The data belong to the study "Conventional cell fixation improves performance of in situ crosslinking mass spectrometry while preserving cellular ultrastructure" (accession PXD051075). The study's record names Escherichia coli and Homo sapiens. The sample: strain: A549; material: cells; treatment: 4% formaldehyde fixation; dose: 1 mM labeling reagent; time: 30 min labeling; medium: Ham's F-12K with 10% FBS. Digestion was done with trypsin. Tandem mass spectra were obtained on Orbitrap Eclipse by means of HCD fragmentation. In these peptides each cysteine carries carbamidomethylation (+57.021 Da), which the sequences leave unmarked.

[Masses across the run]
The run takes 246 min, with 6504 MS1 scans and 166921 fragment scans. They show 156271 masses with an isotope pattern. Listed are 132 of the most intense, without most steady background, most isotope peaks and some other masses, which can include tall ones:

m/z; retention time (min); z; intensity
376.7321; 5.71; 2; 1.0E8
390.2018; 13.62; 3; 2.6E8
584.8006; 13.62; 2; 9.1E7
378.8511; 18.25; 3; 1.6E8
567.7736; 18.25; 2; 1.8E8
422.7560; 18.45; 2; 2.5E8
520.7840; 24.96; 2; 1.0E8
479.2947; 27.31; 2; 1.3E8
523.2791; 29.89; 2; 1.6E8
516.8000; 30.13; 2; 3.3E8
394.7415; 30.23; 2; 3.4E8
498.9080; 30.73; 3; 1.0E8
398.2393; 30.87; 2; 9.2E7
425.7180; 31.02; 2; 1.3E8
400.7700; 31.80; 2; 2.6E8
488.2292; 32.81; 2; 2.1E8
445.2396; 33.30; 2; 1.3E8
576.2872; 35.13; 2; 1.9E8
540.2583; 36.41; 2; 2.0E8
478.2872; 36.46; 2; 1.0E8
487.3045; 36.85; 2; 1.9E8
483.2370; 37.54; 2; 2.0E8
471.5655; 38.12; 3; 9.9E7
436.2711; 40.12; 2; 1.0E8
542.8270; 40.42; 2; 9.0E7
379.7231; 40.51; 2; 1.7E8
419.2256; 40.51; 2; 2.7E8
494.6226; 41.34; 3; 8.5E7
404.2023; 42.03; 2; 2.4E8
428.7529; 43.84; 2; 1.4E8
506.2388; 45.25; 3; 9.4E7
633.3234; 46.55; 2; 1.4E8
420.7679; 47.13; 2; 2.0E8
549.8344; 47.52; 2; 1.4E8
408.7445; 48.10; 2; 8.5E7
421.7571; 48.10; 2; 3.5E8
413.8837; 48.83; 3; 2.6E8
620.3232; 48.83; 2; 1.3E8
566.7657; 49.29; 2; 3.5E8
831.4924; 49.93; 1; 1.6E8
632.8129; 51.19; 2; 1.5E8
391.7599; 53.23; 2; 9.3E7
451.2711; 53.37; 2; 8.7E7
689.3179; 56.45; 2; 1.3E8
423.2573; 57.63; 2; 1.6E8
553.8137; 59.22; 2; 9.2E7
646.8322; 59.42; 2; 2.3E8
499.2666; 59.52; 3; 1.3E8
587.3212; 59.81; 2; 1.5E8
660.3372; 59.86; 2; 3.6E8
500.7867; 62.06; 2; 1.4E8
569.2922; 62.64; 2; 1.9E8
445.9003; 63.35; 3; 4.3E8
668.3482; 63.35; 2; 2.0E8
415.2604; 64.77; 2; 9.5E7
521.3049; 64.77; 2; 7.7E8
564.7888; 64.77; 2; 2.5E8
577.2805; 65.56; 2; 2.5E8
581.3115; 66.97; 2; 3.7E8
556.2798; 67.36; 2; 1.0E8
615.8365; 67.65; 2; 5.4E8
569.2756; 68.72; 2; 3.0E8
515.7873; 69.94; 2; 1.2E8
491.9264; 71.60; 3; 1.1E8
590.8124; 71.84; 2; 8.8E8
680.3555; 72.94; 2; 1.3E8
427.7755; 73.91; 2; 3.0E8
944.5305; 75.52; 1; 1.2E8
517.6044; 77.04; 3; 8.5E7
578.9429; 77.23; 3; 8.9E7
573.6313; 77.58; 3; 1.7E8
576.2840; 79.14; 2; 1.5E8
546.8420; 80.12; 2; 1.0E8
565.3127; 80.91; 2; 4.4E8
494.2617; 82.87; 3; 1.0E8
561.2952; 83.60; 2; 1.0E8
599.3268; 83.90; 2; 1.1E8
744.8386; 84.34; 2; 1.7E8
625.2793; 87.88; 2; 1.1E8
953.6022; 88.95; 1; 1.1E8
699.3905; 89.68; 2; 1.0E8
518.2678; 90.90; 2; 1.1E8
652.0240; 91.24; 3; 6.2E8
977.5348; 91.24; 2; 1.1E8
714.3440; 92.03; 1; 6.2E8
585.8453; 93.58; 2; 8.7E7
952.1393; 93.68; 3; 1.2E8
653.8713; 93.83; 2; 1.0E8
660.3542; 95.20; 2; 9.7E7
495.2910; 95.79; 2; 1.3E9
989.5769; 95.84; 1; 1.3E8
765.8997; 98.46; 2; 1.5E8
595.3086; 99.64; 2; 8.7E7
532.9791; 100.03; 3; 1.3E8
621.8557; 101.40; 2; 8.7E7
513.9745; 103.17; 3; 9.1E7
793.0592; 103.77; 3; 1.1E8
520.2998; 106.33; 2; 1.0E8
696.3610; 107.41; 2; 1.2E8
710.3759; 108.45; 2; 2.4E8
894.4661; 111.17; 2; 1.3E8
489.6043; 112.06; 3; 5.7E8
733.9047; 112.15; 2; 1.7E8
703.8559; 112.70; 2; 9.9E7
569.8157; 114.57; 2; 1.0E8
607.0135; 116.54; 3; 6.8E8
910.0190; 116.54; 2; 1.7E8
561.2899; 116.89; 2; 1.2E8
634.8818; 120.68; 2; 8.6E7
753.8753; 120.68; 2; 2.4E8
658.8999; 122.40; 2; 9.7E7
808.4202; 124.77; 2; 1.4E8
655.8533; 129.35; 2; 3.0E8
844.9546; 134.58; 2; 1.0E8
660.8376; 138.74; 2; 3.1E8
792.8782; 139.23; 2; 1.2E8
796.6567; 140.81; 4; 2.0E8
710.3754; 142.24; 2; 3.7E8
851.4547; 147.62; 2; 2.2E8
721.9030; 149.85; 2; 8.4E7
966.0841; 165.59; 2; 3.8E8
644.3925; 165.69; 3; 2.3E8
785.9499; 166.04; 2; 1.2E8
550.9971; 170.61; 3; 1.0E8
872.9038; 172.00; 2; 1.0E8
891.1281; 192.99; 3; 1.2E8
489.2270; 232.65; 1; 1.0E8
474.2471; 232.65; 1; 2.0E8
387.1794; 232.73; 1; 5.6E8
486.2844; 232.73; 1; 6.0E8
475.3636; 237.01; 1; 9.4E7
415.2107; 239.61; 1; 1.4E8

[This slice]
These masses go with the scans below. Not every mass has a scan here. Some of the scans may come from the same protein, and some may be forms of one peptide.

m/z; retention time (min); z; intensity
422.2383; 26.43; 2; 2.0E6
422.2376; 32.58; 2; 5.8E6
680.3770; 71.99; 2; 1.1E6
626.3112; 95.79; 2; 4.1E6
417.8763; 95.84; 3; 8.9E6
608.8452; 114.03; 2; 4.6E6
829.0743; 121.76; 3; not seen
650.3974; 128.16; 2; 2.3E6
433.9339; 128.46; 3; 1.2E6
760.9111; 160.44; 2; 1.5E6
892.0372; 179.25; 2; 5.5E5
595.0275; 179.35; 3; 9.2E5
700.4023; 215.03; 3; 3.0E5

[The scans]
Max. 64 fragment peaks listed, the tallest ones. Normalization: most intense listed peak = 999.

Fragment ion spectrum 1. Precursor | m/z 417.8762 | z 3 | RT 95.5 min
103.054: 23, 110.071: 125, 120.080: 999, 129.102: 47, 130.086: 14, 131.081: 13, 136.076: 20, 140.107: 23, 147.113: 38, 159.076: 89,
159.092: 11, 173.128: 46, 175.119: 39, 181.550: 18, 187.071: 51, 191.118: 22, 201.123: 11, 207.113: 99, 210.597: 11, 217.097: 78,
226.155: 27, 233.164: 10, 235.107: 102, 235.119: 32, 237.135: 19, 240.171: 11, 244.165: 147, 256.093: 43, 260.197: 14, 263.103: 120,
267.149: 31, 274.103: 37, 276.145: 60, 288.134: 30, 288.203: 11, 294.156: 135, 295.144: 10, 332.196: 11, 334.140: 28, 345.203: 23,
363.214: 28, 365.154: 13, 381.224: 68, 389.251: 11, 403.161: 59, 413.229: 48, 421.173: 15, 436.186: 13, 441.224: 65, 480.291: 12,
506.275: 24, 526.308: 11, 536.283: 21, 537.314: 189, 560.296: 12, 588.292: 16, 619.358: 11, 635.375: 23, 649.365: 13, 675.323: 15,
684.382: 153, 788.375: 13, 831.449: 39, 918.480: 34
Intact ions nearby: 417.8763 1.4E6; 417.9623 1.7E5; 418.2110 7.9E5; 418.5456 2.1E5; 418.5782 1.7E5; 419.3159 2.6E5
Best hit: FDASFFGVHPK, 99%
Peak annotations:
103.054: 23 <?>, 110.071: 125 <imm. H>, 120.080: 999 <imm. F>, 129.102: 47 <y1-H2O+>, 130.086: 14 <y1-NH3+>, 131.081: 13 <internal-AS-CO>, 136.076: 20 <?>, 140.107: 23 <?>, 147.113: 38 <y1+>, 159.076: 89 <internal-AS>,
159.092: 11 <?>, 173.128: 46 <?>, 175.119: 39 <?>, 181.550: 18 <?>, 187.071: 51 <internal-DA>, 191.118: 22 <y3++>, 201.123: 11 <?>, 207.113: 99 <?>, 210.597: 11 <?>, 217.097: 78 <?>,
226.155: 27 <y2-H2O+>, 233.164: 10 <?>, 235.107: 102 <a2+>, 235.119: 32 <internal-HP>, 237.135: 19 <internal-VH>, 240.171: 11 <?>, 244.165: 147 <y2+>, 256.093: 43 <internal-DAS-H2O>, 260.197: 14 <?>, 263.103: 120 <b2+>,
267.149: 31 <internal-FF-CO>, 274.103: 37 <internal-DAS>, 276.145: 60 <?>, 288.134: 30 <?>, 288.203: 11 <?>, 294.156: 135 <internal-GVH>, 295.144: 10 <internal-FF>, 332.196: 11 <?>, 334.140: 28 <b3+>, 345.203: 23 <?>,
363.214: 28 <y3-H2O+>, 365.154: 13 <?>, 381.224: 68 <y3+>, 389.251: 11 <?>, 403.161: 59 <b4-H2O+>, 413.229: 48 <?>, 421.173: 15 <b4+>, 436.186: 13 <?>, 441.224: 65 <internal-FGVH>, 480.291: 12 <y4+>,
506.275: 24 <?>, 526.308: 11 <?>, 536.283: 21 <?>, 537.314: 189 <y5+>, 560.296: 12 <?>, 588.292: 16 <?>, 619.358: 11 <?>, 635.375: 23 <?>, 649.365: 13 <?>, 675.323: 15 <?>,
684.382: 153 <y6+>, 788.375: 13 <?>, 831.449: 39 <y7+>, 918.480: 34 <y8+>

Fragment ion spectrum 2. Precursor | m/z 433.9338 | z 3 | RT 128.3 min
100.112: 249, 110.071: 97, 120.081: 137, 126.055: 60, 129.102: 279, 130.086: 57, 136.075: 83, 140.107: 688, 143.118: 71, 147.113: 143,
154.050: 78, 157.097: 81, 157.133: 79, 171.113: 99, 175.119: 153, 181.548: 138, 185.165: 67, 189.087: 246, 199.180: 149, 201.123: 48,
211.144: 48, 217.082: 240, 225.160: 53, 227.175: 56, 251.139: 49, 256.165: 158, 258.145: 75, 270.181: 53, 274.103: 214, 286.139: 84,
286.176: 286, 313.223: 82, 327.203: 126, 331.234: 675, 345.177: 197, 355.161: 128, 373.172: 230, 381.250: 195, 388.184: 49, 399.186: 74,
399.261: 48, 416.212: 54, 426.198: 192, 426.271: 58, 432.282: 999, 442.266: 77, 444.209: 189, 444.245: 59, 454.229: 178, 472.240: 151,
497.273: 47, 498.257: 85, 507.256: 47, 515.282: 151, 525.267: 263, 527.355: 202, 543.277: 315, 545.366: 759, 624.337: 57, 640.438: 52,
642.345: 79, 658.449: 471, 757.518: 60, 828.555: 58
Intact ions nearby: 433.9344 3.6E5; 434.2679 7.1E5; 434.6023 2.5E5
Best hit: SEGVVAVLLTK(prop)K, 90%
Peak annotations:
100.112: 249 <?>, 110.071: 97 <?>, 120.081: 137 <?>, 126.055: 60 <?>, 129.102: 279 <y1-H2O+>, 130.086: 57 <y1-NH3+>, 136.075: 83 <?>, 140.107: 688 <?>, 143.118: 71 <internal-VA-CO>, 147.113: 143 <y1+>,
154.050: 78 <?>, 157.097: 81 <internal-GV>, 157.133: 79 <?>, 171.113: 99 <internal-VA>, 175.119: 153 <?>, 181.548: 138 <?>, 185.165: 67 <?>, 189.087: 246 <a2+>, 199.180: 149 <internal-LL-CO>, 201.123: 48 <?>,
211.144: 48 <?>, 217.082: 240 <b2+>, 225.160: 53 <?>, 227.175: 56 <internal-LL>, 251.139: 49 <?>, 256.165: 158 <internal-GVV>, 258.145: 75 <?>, 270.181: 53 <internal-VVA>, 274.103: 214 <b3+>, 286.139: 84 <internal-EGV>,
286.176: 286 <internal-TK(prop)>, 313.223: 82 <y2-H2O+>, 327.203: 126 <internal-GVVA>, 331.234: 675 <y2+>, 345.177: 197 <a4+>, 355.161: 128 <b4-H2O+>, 373.172: 230 <b4+>, 381.250: 195 <internal-LTK(prop)-H2O>, 388.184: 49 <?>, 399.186: 74 <?>,
399.261: 48 <internal-LTK(prop)>, 416.212: 54 <?>, 426.198: 192 <?>, 426.271: 58 <?>, 432.282: 999 <y3+>, 442.266: 77 <?>, 444.209: 189 <?>, 444.245: 59 <a5+>, 454.229: 178 <b5-H2O+>, 472.240: 151 <b5+>,
497.273: 47 <?>, 498.257: 85 <?>, 507.256: 47 <?>, 515.282: 151 <a6+>, 525.267: 263 <b6-H2O+>, 527.355: 202 <y4-H2O+>, 543.277: 315 <b6+>, 545.366: 759 <y4+>, 624.337: 57 <b7-H2O+>, 640.438: 52 <y5-H2O+>,
642.345: 79 <b7+>, 658.449: 471 <y5+>, 757.518: 60 <y6+>, 828.555: 58 <y7+>

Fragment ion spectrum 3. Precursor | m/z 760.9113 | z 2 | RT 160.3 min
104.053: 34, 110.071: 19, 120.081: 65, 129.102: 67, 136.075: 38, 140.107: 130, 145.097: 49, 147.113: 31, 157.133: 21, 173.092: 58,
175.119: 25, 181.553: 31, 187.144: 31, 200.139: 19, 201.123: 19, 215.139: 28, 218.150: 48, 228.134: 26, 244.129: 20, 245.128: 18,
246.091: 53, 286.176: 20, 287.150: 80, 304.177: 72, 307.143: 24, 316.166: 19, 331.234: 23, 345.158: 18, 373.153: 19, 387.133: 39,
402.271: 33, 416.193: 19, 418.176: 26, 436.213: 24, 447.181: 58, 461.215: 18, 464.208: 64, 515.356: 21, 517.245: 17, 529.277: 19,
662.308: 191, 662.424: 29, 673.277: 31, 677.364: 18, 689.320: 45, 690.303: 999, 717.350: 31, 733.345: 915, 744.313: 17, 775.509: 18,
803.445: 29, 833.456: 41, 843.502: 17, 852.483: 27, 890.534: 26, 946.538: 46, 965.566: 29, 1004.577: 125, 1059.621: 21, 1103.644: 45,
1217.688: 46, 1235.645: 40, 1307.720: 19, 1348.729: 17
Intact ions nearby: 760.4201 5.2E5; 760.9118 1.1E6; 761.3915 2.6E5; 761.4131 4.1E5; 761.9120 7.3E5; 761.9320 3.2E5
Best hit: TAMNVNDLFLAIAK, 99%
Peak annotations:
104.053: 34 <imm. M>, 110.071: 19 <?>, 120.081: 65 <imm. F>, 129.102: 67 <y1-H2O+>, 136.075: 38 <?>, 140.107: 130 <?>, 145.097: 49 <a2+>, 147.113: 31 <y1+>, 157.133: 21 <?>, 173.092: 58 <b2+>,
175.119: 25 <?>, 181.553: 31 <?>, 187.144: 31 <?>, 200.139: 19 <y2-H2O+>, 201.123: 19 <y2-NH3+>, 215.139: 28 <?>, 218.150: 48 <y2+>, 228.134: 26 <?>, 244.129: 20 <?>, 245.128: 18 <?>,
246.091: 53 <?>, 286.176: 20 <?>, 287.150: 80 <?>, 304.177: 72 <?>, 307.143: 24 <?>, 316.166: 19 <?>, 331.234: 23 <y3+>, 345.158: 18 <?>, 373.153: 19 <?>, 387.133: 39 <?>,
402.271: 33 <y4+>, 416.193: 19 <?>, 418.176: 26 <b4+>, 436.213: 24 <?>, 447.181: 58 <?>, 461.215: 18 <?>, 464.208: 64 <?>, 515.356: 21 <y5+>, 517.245: 17 <b5+>, 529.277: 19 <?>,
662.308: 191 <?>, 662.424: 29 <y6+>, 673.277: 31 <?>, 677.364: 18 <?>, 689.320: 45 <?>, 690.303: 999 <?>, 717.350: 31 <?>, 733.345: 915 <?>, 744.313: 17 <?>, 775.509: 18 <y7+>,
803.445: 29 <?>, 833.456: 41 <?>, 843.502: 17 <?>, 852.483: 27 <?>, 890.534: 26 <y8+>, 946.538: 46 <?>, 965.566: 29 <?>, 1004.577: 125 <y9+>, 1059.621: 21 <?>, 1103.644: 45 <y10+>,
1217.688: 46 <y11+>, 1235.645: 40 <?>, 1307.720: 19 <?>, 1348.729: 17 <y12+>
Likely interfering peptide: FGANAILGVSLAVCK, 2+, precursor 760.42. Ions: 307.143 [y2+], 461.215 [b5+], 677.364 [y6+], 833.456 [y8+], 946.538 [y9+], 1059.621 [y10+]

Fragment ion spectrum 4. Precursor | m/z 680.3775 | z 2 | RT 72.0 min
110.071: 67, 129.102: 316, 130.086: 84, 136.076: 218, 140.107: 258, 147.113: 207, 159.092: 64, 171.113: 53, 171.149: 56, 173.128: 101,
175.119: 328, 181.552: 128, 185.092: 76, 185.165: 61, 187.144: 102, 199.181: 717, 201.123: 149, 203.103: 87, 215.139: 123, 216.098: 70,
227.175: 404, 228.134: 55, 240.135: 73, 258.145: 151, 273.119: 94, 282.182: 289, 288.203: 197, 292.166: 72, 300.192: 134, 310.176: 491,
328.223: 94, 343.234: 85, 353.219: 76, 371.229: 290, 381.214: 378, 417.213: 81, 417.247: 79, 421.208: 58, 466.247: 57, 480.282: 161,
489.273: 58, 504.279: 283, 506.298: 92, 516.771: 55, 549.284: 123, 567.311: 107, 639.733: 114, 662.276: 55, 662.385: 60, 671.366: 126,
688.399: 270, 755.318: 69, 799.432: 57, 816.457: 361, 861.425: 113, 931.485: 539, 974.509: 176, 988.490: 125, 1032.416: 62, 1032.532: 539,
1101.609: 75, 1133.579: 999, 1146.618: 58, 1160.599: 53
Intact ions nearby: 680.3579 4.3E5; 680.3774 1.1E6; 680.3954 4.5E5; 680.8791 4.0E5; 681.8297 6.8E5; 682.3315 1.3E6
Best hit: LLTTDQK(prop)SEIR, 90%
Peak annotations:
110.071: 67 <?>, 129.102: 316 <?>, 130.086: 84 <?>, 136.076: 218 <?>, 140.107: 258 <?>, 147.113: 207 <?>, 159.092: 64 <?>, 171.113: 53 <?>, 171.149: 56 <?>, 173.128: 101 <?>,
175.119: 328 <y1+>, 181.552: 128 <?>, 185.092: 76 <internal-TT-H2O>, 185.165: 61 <?>, 187.144: 102 <internal-LT-CO>, 199.181: 717 <a2+>, 201.123: 149 <?>, 203.103: 87 <internal-TT>, 215.139: 123 <internal-LT>, 216.098: 70 <?>,
227.175: 404 <b2+>, 228.134: 55 <?>, 240.135: 73 <?>, 258.145: 151 <?>, 273.119: 94 <?>, 282.182: 289 <?>, 288.203: 197 <y2+>, 292.166: 72 <?>, 300.192: 134 <?>, 310.176: 491 <?>,
328.223: 94 <b3+>, 343.234: 85 <?>, 353.219: 76 <?>, 371.229: 290 <?>, 381.214: 378 <?>, 417.213: 81 <?>, 417.247: 79 <y3+>, 421.208: 58 <?>, 466.247: 57 <y7++>, 480.282: 161 <?>,
489.273: 58 <?>, 504.279: 283 <y4+>, 506.298: 92 <?>, 516.771: 55 <y8++>, 549.284: 123 <?>, 567.311: 107 <?>, 639.733: 114 <?>, 662.276: 55 <?>, 662.385: 60 <?>, 671.366: 126 <p-H2O++>,
688.399: 270 <y5+>, 755.318: 69 <?>, 799.432: 57 <y6-NH3+>, 816.457: 361 <y6+>, 861.425: 113 <?>, 931.485: 539 <y7+>, 974.509: 176 <?>, 988.490: 125 <?>, 1032.416: 62 <?>, 1032.532: 539 <y8+>,
1101.609: 75 <?>, 1133.579: 999 <y9+>, 1146.618: 58 <?>, 1160.599: 53 <?>

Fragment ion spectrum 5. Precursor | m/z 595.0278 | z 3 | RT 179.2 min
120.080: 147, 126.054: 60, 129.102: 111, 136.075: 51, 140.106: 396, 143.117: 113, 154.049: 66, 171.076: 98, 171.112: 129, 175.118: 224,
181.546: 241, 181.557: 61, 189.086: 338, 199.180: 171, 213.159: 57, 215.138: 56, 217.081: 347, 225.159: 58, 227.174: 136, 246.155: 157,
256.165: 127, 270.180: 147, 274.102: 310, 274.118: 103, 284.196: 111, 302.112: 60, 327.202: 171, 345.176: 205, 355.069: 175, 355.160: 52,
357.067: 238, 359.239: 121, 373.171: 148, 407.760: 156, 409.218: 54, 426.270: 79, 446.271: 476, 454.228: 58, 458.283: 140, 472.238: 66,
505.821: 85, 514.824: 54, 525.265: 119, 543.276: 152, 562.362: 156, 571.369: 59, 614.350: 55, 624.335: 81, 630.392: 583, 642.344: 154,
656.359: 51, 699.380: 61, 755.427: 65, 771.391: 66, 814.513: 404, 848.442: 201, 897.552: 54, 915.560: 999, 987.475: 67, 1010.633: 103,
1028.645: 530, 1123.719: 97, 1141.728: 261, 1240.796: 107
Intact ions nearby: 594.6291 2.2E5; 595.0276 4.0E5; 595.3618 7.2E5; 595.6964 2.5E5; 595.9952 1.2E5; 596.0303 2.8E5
Compared with scan 2, this peptide measures about 483.28 Da heavier. The peaks in common include that scan's b2+, b3+, b4+, b5+, b6+ and b7+. Moved by the same mass: scan 2's y1+ to 630.392 (y5+ here), y2+ to 814.513 (y6+ here), y3+ to 915.560 (y7+ here), y4+ to 1028.645 (y8+ here), y5+ to 1141.728 (y9+ here).
Best hit: SEGVVAVLLTK(prop)K(prop)SLAR, 90%
Peak annotations:
120.080: 147 <?>, 126.054: 60 <?>, 129.102: 111 <?>, 136.075: 51 <?>, 140.106: 396 <?>, 143.117: 113 <internal-VA-CO>, 154.049: 66 <?>, 171.076: 98 <?>, 171.112: 129 <internal-VA>, 175.118: 224 <y1+>,
181.546: 241 <?>, 181.557: 61 <?>, 189.086: 338 <a2+>, 199.180: 171 <internal-LL-CO>, 213.159: 57 <internal-VL>, 215.138: 56 <internal-LT>, 217.081: 347 <b2+>, 225.159: 58 <?>, 227.174: 136 <internal-LL>, 246.155: 157 <y2+>,
256.165: 127 <internal-GVV>, 270.180: 147 <internal-VVA>, 274.102: 310 <b3+>, 274.118: 103 <?>, 284.196: 111 <internal-AVL>, 302.112: 60 <?>, 327.202: 171 <internal-GVVA>, 345.176: 205 <a4+>, 355.069: 175 <?>, 355.160: 52 <b4-H2O+>,
357.067: 238 <?>, 359.239: 121 <y3+>, 373.171: 148 <b4+>, 407.760: 156 <y6++>, 409.218: 54 <?>, 426.270: 79 <?>, 446.271: 476 <y4+>, 454.228: 58 <b5-H2O+>, 458.283: 140 <y7++>, 472.238: 66 <b5+>,
505.821: 85 <y8-H2O++>, 514.824: 54 <y8++>, 525.265: 119 <b6-H2O+>, 543.276: 152 <b6+>, 562.362: 156 <y9-H2O++>, 571.369: 59 <y9++>, 614.350: 55 <a7+>, 624.335: 81 <b7-H2O+>, 630.392: 583 <y5+>, 642.344: 154 <b7+>,
656.359: 51 <?>, 699.380: 61 <?>, 755.427: 65 <b8+>, 771.391: 66 <?>, 814.513: 404 <y6+>, 848.442: 201 <?>, 897.552: 54 <y7-H2O+>, 915.560: 999 <y7+>, 987.475: 67 <?>, 1010.633: 103 <y8-H2O+>,
1028.645: 530 <y8+>, 1123.719: 97 <y9-H2O+>, 1141.728: 261 <y9+>, 1240.796: 107 <y10+>

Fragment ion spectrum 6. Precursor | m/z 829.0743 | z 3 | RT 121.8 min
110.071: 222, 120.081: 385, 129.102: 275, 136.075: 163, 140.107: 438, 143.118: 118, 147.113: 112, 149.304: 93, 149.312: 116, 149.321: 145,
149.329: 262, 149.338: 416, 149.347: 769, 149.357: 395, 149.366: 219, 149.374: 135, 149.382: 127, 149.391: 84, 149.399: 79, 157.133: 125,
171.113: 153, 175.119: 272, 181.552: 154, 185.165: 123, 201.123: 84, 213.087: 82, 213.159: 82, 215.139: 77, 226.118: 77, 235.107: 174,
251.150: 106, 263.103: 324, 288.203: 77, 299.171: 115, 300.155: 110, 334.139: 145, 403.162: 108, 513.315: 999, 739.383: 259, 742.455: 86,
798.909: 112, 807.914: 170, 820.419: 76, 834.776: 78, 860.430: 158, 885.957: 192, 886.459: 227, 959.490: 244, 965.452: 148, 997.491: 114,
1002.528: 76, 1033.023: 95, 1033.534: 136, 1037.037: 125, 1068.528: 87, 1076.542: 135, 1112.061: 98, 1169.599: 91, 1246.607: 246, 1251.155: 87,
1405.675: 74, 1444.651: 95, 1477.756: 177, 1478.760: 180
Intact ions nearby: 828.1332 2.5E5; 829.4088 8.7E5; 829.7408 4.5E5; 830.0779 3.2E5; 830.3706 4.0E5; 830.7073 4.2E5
Relative to scan 1, the neutral mass is about 1233.59 Da heavier. Shared peaks include scan 1's b2+ and b3+. Moved by the same mass, divided by the ion's charge: that scan's y2+ to 1477.756 (y12+ here), y3++ to 807.914 (y13++ here).
Best hit: FDASFFGVHPK(prop)QAHTMDPQLR, 85%
Peak annotations:
110.071: 222 <imm. H>, 120.081: 385 <imm. F>, 129.102: 275 <?>, 136.075: 163 <?>, 140.107: 438 <?>, 143.118: 118 <?>, 147.113: 112 <?>, 149.304: 93 <?>, 149.312: 116 <?>, 149.321: 145 <?>,
149.329: 262 <?>, 149.338: 416 <?>, 149.347: 769 <?>, 149.357: 395 <?>, 149.366: 219 <?>, 149.374: 135 <?>, 149.382: 127 <?>, 149.391: 84 <?>, 149.399: 79 <?>, 157.133: 125 <?>,
171.113: 153 <?>, 175.119: 272 <y1+>, 181.552: 154 <?>, 185.165: 123 <?>, 201.123: 84 <?>, 213.087: 82 <?>, 213.159: 82 <?>, 215.139: 77 <?>, 226.118: 77 <?>, 235.107: 174 <a2+>,
251.150: 106 <?>, 263.103: 324 <b2+>, 288.203: 77 <y2+>, 299.171: 115 <?>, 300.155: 110 <?>, 334.139: 145 <b3+>, 403.162: 108 <b4-H2O+>, 513.315: 999 <y4+>, 739.383: 259 <y12++>, 742.455: 86 <?>,
798.909: 112 <y13-H2O++>, 807.914: 170 <y13++>, 820.419: 76 <?>, 834.776: 78 <?>, 860.430: 158 <y7+>, 885.957: 192 <y15++>, 886.459: 227 <y15++ iso1>, 959.490: 244 <y16++>, 965.452: 148 <?>, 997.491: 114 <y8+>,
1002.528: 76 <?>, 1033.023: 95 <y17++>, 1033.534: 136 <y17++ iso1>, 1037.037: 125 <?>, 1068.528: 87 <y9+>, 1076.542: 135 <y18++>, 1112.061: 98 <y19++>, 1169.599: 91 <?>, 1246.607: 246 <?>, 1251.155: 87 <?>,
1405.675: 74 <?>, 1444.651: 95 <?>, 1477.756: 177 <y12+>, 1478.760: 180 <y12+ iso1>

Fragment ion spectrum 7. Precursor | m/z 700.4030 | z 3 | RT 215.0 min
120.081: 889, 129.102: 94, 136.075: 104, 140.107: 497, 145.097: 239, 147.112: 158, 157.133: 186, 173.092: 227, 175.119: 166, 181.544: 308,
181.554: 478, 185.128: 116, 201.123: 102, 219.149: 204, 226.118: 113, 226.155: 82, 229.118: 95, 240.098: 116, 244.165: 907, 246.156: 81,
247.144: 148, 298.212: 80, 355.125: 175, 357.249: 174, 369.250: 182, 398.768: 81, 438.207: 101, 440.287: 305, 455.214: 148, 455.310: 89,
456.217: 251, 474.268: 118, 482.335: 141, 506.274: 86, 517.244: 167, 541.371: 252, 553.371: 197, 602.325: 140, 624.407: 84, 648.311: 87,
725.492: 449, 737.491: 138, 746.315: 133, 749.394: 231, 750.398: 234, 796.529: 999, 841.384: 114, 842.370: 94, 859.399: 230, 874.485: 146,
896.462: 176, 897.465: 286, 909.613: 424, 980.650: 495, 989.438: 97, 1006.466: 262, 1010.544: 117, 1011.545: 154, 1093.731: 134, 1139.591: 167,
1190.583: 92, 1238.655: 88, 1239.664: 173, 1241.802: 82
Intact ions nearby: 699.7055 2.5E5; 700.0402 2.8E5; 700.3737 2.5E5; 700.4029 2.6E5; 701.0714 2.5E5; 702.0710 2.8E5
Relative to scan 3, this peptide measures about 578.38 Da heavier. The peaks in common include scan 3's b2+, b5+ and y1+. Shifted by that mass: scan 3's y2+ to 796.529 (y6+ here), y3+ to 909.613 (y7+ here), y4+ to 980.650 (y8+ here), y5+ to 1093.731 (y9+ here).
Best hit: TAMNVNDLFLAIAK(prop)K(prop)LPK, 90%
Peak annotations:
120.081: 889 <imm. F>, 129.102: 94 <y1-H2O+>, 136.075: 104 <?>, 140.107: 497 <?>, 145.097: 239 <a2+>, 147.112: 158 <y1+>, 157.133: 186 <internal-LA-CO>, 173.092: 227 <b2+>, 175.119: 166 <?>, 181.544: 308 <?>,
181.554: 478 <?>, 185.128: 116 <internal-LA>, 201.123: 102 <internal-DL-CO>, 219.149: 204 <?>, 226.118: 113 <?>, 226.155: 82 <y2-H2O+>, 229.118: 95 <internal-DL>, 240.098: 116 <?>, 244.165: 907 <y2+>, 246.156: 81 <?>,
247.144: 148 <?>, 298.212: 80 <internal-K(prop)L>, 355.125: 175 <?>, 357.249: 174 <y3+>, 369.250: 182 <internal-K(prop)K(prop)>, 398.768: 81 <y6++>, 438.207: 101 <?>, 440.287: 305 <internal-AK(prop)K(prop)>, 455.214: 148 <?>, 455.310: 89 <y7++>,
456.217: 251 <?>, 474.268: 118 <?>, 482.335: 141 <internal-K(prop)K(prop)L>, 506.274: 86 <?>, 517.244: 167 <b5+>, 541.371: 252 <y4+>, 553.371: 197 <internal-IAK(prop)K(prop)>, 602.325: 140 <?>, 624.407: 84 <?>, 648.311: 87 <?>,
725.492: 449 <y5+>, 737.491: 138 <?>, 746.315: 133 <b7+>, 749.394: 231 <?>, 750.398: 234 <?>, 796.529: 999 <y6+>, 841.384: 114 <b8-H2O+>, 842.370: 94 <b8-NH3+>, 859.399: 230 <b8+>, 874.485: 146 <?>,
896.462: 176 <?>, 897.465: 286 <?>, 909.613: 424 <y7+>, 980.650: 495 <y8+>, 989.438: 97 <b9-NH3+>, 1006.466: 262 <b9+>, 1010.544: 117 <?>, 1011.545: 154 <?>, 1093.731: 134 <y9+>, 1139.591: 167 <?>,
1190.583: 92 <b11+>, 1238.655: 88 <?>, 1239.664: 173 <?>, 1241.802: 82 <?>

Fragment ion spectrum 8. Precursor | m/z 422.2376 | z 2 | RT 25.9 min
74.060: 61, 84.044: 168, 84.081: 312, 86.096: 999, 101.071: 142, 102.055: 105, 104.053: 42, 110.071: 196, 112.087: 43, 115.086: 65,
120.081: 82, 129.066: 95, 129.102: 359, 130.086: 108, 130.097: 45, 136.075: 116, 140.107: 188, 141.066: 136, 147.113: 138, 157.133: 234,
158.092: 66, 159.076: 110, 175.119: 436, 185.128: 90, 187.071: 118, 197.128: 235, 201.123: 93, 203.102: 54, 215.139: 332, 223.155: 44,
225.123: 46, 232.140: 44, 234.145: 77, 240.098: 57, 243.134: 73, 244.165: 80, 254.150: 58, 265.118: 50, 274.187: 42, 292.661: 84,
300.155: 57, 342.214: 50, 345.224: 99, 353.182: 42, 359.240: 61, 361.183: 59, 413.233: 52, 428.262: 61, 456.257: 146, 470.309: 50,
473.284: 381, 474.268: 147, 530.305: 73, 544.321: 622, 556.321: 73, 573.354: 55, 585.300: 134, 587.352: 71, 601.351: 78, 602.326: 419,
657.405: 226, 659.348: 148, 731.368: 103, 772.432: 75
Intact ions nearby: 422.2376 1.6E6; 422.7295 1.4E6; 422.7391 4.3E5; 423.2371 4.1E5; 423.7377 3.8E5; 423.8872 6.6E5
Best hit: DAIAQAVR, 90%
Peak annotations:
74.060: 61 <?>, 84.044: 168 <imm. Q-NH3>, 84.081: 312 <?>, 86.096: 999 <imm. L/I>, 101.071: 142 <imm. Q>, 102.055: 105 <?>, 104.053: 42 <?>, 110.071: 196 <?>, 112.087: 43 <imm. R-NH3>, 115.086: 65 <?>,
120.081: 82 <?>, 129.066: 95 <?>, 129.102: 359 <?>, 130.086: 108 <?>, 130.097: 45 <?>, 136.075: 116 <?>, 140.107: 188 <?>, 141.066: 136 <?>, 147.113: 138 <?>, 157.133: 234 <?>,
158.092: 66 <y1-NH3+>, 159.076: 110 <a2+>, 175.119: 436 <y1+>, 185.128: 90 <?>, 187.071: 118 <b2+>, 197.128: 235 <?>, 201.123: 93 <?>, 203.102: 54 <?>, 215.139: 332 <?>, 223.155: 44 <?>,
225.123: 46 <?>, 232.140: 44 <?>, 234.145: 77 <?>, 240.098: 57 <?>, 243.134: 73 <?>, 244.165: 80 <?>, 254.150: 58 <?>, 265.118: 50 <?>, 274.187: 42 <y2+>, 292.661: 84 <?>,
300.155: 57 <b3+>, 342.214: 50 <?>, 345.224: 99 <y3+>, 353.182: 42 <b4-H2O+>, 359.240: 61 <?>, 361.183: 59 <?>, 413.233: 52 <p-H2O++>, 428.262: 61 <?>, 456.257: 146 <y4-NH3+>, 470.309: 50 <?>,
473.284: 381 <y4+>, 474.268: 147 <?>, 530.305: 73 <?>, 544.321: 622 <y5+>, 556.321: 73 <?>, 573.354: 55 <?>, 585.300: 134 <?>, 587.352: 71 <?>, 601.351: 78 <?>, 602.326: 419 <?>,
657.405: 226 <y6+>, 659.348: 148 <?>, 731.368: 103 <?>, 772.432: 75 <?>

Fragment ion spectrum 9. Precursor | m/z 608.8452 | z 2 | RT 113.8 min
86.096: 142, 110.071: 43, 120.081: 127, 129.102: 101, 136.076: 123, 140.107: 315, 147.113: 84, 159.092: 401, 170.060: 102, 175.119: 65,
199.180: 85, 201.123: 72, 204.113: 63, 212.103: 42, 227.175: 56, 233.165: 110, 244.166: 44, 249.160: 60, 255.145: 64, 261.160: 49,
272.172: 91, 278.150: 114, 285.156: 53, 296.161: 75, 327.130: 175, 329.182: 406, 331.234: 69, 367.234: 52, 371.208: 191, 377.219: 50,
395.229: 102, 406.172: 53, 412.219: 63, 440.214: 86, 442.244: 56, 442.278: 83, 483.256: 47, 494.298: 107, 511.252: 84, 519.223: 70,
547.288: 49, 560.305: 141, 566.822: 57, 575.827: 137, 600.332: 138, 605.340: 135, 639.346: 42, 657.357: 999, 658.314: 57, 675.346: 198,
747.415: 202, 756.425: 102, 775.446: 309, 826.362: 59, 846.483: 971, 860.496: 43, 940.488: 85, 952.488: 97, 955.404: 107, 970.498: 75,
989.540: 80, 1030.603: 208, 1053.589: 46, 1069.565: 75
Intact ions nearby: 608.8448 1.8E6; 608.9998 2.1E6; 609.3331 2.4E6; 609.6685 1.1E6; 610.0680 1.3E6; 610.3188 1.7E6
Best hit: WK(prop)AGLYGLPR, 90%
Peak annotations:
86.096: 142 <imm. L/I>, 110.071: 43 <?>, 120.081: 127 <?>, 129.102: 101 <?>, 136.076: 123 <imm. Y>, 140.107: 315 <?>, 147.113: 84 <?>, 159.092: 401 <imm. W>, 170.060: 102 <?>, 175.119: 65 <y1+>,
199.180: 85 <?>, 201.123: 72 <?>, 204.113: 63 <?>, 212.103: 42 <?>, 227.175: 56 <?>, 233.165: 110 <?>, 244.166: 44 <?>, 249.160: 60 <?>, 255.145: 64 <y2-NH3+>, 261.160: 49 <?>,
272.172: 91 <y2+>, 278.150: 114 <?>, 285.156: 53 <?>, 296.161: 75 <?>, 327.130: 175 <?>, 329.182: 406 <?>, 331.234: 69 <?>, 367.234: 52 <?>, 371.208: 191 <b2+>, 377.219: 50 <?>,
395.229: 102 <?>, 406.172: 53 <?>, 412.219: 63 <?>, 440.214: 86 <?>, 442.244: 56 <b3+>, 442.278: 83 <y4+>, 483.256: 47 <?>, 494.298: 107 <?>, 511.252: 84 <?>, 519.223: 70 <?>,
547.288: 49 <?>, 560.305: 141 <?>, 566.822: 57 <?>, 575.827: 137 <?>, 600.332: 138 <p-NH3++>, 605.340: 135 <y5+>, 639.346: 42 <?>, 657.357: 999 <?>, 658.314: 57 <?>, 675.346: 198 <?>,
747.415: 202 <?>, 756.425: 102 <?>, 775.446: 309 <y7+>, 826.362: 59 <?>, 846.483: 971 <y8+>, 860.496: 43 <?>, 940.488: 85 <?>, 952.488: 97 <?>, 955.404: 107 <?>, 970.498: 75 <?>,
989.540: 80 <?>, 1030.603: 208 <y9+>, 1053.589: 46 <?>, 1069.565: 75 <?>

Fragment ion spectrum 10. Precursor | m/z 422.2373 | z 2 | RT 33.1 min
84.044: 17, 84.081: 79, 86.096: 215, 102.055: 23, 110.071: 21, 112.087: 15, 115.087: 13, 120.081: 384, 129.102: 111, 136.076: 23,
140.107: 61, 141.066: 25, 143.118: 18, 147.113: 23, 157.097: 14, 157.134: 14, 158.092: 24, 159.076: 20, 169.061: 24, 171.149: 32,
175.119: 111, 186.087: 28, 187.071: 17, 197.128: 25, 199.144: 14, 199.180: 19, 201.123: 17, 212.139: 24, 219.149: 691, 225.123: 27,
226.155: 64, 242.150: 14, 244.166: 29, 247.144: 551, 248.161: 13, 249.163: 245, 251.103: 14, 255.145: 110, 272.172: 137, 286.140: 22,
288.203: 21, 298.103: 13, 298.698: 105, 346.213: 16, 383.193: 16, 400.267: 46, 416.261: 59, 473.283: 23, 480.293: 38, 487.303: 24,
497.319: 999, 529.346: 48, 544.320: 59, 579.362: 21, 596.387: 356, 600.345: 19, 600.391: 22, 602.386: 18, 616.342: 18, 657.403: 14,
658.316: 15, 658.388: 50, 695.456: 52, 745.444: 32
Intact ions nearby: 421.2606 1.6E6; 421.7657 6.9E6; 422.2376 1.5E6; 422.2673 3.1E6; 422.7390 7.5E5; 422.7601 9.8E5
Best hit: ANELQLR, 80%
Peak annotations:
84.044: 17 <imm. E-H2O>, 84.081: 79 <?>, 86.096: 215 <imm. L/I>, 102.055: 23 <imm. E>, 110.071: 21 <?>, 112.087: 15 <imm. R-NH3>, 115.087: 13 <?>, 120.081: 384 <?>, 129.102: 111 <?>, 136.076: 23 <?>,
140.107: 61 <?>, 141.066: 25 <?>, 143.118: 18 <?>, 147.113: 23 <?>, 157.097: 14 <?>, 157.134: 14 <?>, 158.092: 24 <a2+>, 159.076: 20 <?>, 169.061: 24 <b2-NH3+>, 171.149: 32 <?>,
175.119: 111 <y1+>, 186.087: 28 <b2+>, 187.071: 17 <?>, 197.128: 25 <?>, 199.144: 14 <?>, 199.180: 19 <?>, 201.123: 17 <?>, 212.139: 24 <?>, 219.149: 691 <?>, 225.123: 27 <?>,
226.155: 64 <?>, 242.150: 14 <?>, 244.166: 29 <?>, 247.144: 551 <?>, 248.161: 13 <?>, 249.163: 245 <?>, 251.103: 14 <?>, 255.145: 110 <?>, 272.172: 137 <?>, 286.140: 22 <?>,
288.203: 21 <y2+>, 298.103: 13 <b3-NH3+>, 298.698: 105 <?>, 346.213: 16 <?>, 383.193: 16 <?>, 400.267: 46 <?>, 416.261: 59 <y3+>, 473.283: 23 <?>, 480.293: 38 <?>, 487.303: 24 <?>,
497.319: 999 <?>, 529.346: 48 <y4+>, 544.320: 59 <?>, 579.362: 21 <?>, 596.387: 356 <?>, 600.345: 19 <?>, 600.391: 22 <?>, 602.386: 18 <?>, 616.342: 18 <?>, 657.403: 14 <?>,
658.316: 15 <?>, 658.388: 50 <y5+>, 695.456: 52 <?>, 745.444: 32 <?>

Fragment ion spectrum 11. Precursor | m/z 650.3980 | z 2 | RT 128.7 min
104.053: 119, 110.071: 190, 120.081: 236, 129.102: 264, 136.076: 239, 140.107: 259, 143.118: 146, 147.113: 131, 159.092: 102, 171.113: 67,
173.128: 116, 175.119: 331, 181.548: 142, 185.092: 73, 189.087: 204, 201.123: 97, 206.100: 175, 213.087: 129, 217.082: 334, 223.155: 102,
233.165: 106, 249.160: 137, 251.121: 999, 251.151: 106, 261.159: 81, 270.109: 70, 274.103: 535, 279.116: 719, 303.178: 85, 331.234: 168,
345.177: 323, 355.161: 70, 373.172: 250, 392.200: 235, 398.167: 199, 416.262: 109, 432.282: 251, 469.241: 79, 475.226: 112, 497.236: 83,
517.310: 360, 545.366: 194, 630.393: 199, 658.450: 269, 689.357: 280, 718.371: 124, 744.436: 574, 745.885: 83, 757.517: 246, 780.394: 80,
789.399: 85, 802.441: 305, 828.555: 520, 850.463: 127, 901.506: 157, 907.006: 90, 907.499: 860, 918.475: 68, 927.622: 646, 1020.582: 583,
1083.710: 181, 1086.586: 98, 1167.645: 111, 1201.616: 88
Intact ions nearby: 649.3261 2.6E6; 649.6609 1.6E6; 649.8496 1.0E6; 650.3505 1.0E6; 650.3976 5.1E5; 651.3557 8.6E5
Same neutral mass as scan 2, in a different charge state and at about the same time. Recurring here: that scan's b4+, y1+, y2+, y3+, y4+, y5+, y6+ and y7+.
Best hit: SEGVVAVLLTK(prop)K, 90%
Peak annotations:
104.053: 119 <?>, 110.071: 190 <?>, 120.081: 236 <?>, 129.102: 264 <y1-H2O+>, 136.076: 239 <?>, 140.107: 259 <?>, 143.118: 146 <?>, 147.113: 131 <y1+>, 159.092: 102 <?>, 171.113: 67 <?>,
173.128: 116 <?>, 175.119: 331 <?>, 181.548: 142 <?>, 185.092: 73 <?>, 189.087: 204 <a2+>, 201.123: 97 <?>, 206.100: 175 <?>, 213.087: 129 <?>, 217.082: 334 <b2+>, 223.155: 102 <?>,
233.165: 106 <?>, 249.160: 137 <?>, 251.121: 999 <?>, 251.151: 106 <?>, 261.159: 81 <?>, 270.109: 70 <?>, 274.103: 535 <b3+>, 279.116: 719 <?>, 303.178: 85 <?>, 331.234: 168 <y2+>,
345.177: 323 <a4+>, 355.161: 70 <b4-H2O+>, 373.172: 250 <b4+>, 392.200: 235 <?>, 398.167: 199 <?>, 416.262: 109 <?>, 432.282: 251 <y3+>, 469.241: 79 <?>, 475.226: 112 <?>, 497.236: 83 <?>,
517.310: 360 <?>, 545.366: 194 <y4+>, 630.393: 199 <?>, 658.450: 269 <y5+>, 689.357: 280 <?>, 718.371: 124 <?>, 744.436: 574 <?>, 745.885: 83 <?>, 757.517: 246 <y6+>, 780.394: 80 <?>,
789.399: 85 <?>, 802.441: 305 <?>, 828.555: 520 <y7+>, 850.463: 127 <?>, 901.506: 157 <?>, 907.006: 90 <?>, 907.499: 860 <?>, 918.475: 68 <?>, 927.622: 646 <y8+>, 1020.582: 583 <?>,
1083.710: 181 <y10+>, 1086.586: 98 <?>, 1167.645: 111 <?>, 1201.616: 88 <?>

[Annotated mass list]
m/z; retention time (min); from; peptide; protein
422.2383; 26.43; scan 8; DAIAQAVR; TKT
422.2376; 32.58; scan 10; ANELQLR (uncertain); -
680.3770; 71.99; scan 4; LLTTDQK(prop)SEIR; DDB2
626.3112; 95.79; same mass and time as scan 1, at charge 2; FDASFFGVHPK; FASN
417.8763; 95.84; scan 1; FDASFFGVHPK; FASN
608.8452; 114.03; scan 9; WK(prop)AGLYGLPR; FASN
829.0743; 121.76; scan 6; FDASFFGVHPK(prop)QAHTMDPQLR; FASN
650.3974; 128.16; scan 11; SEGVVAVLLTK(prop)K; FASN
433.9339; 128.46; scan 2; SEGVVAVLLTK(prop)K; FASN
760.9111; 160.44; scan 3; TAMNVNDLFLAIAK; RAB5B
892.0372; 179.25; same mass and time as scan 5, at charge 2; SEGVVAVLLTK(prop)K(prop)SLAR; FASN
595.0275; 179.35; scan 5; SEGVVAVLLTK(prop)K(prop)SLAR; FASN
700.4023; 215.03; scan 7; TAMNVNDLFLAIAK(prop)K(prop)LPK; RAB5B

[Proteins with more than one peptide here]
- Scans 1, 2, 5, 6, 9 and 11: 5 peptides of Fatty acid synthase (FASN, P49327). These scans cover residues 40-49, 60-80 and 225-240 of its 2511 residues.
- Scans 3 and 7: 2 peptides of Ras-related protein Rab-5B (RAB5B, P61020). These scans cover residues 166-183 of its 215 residues.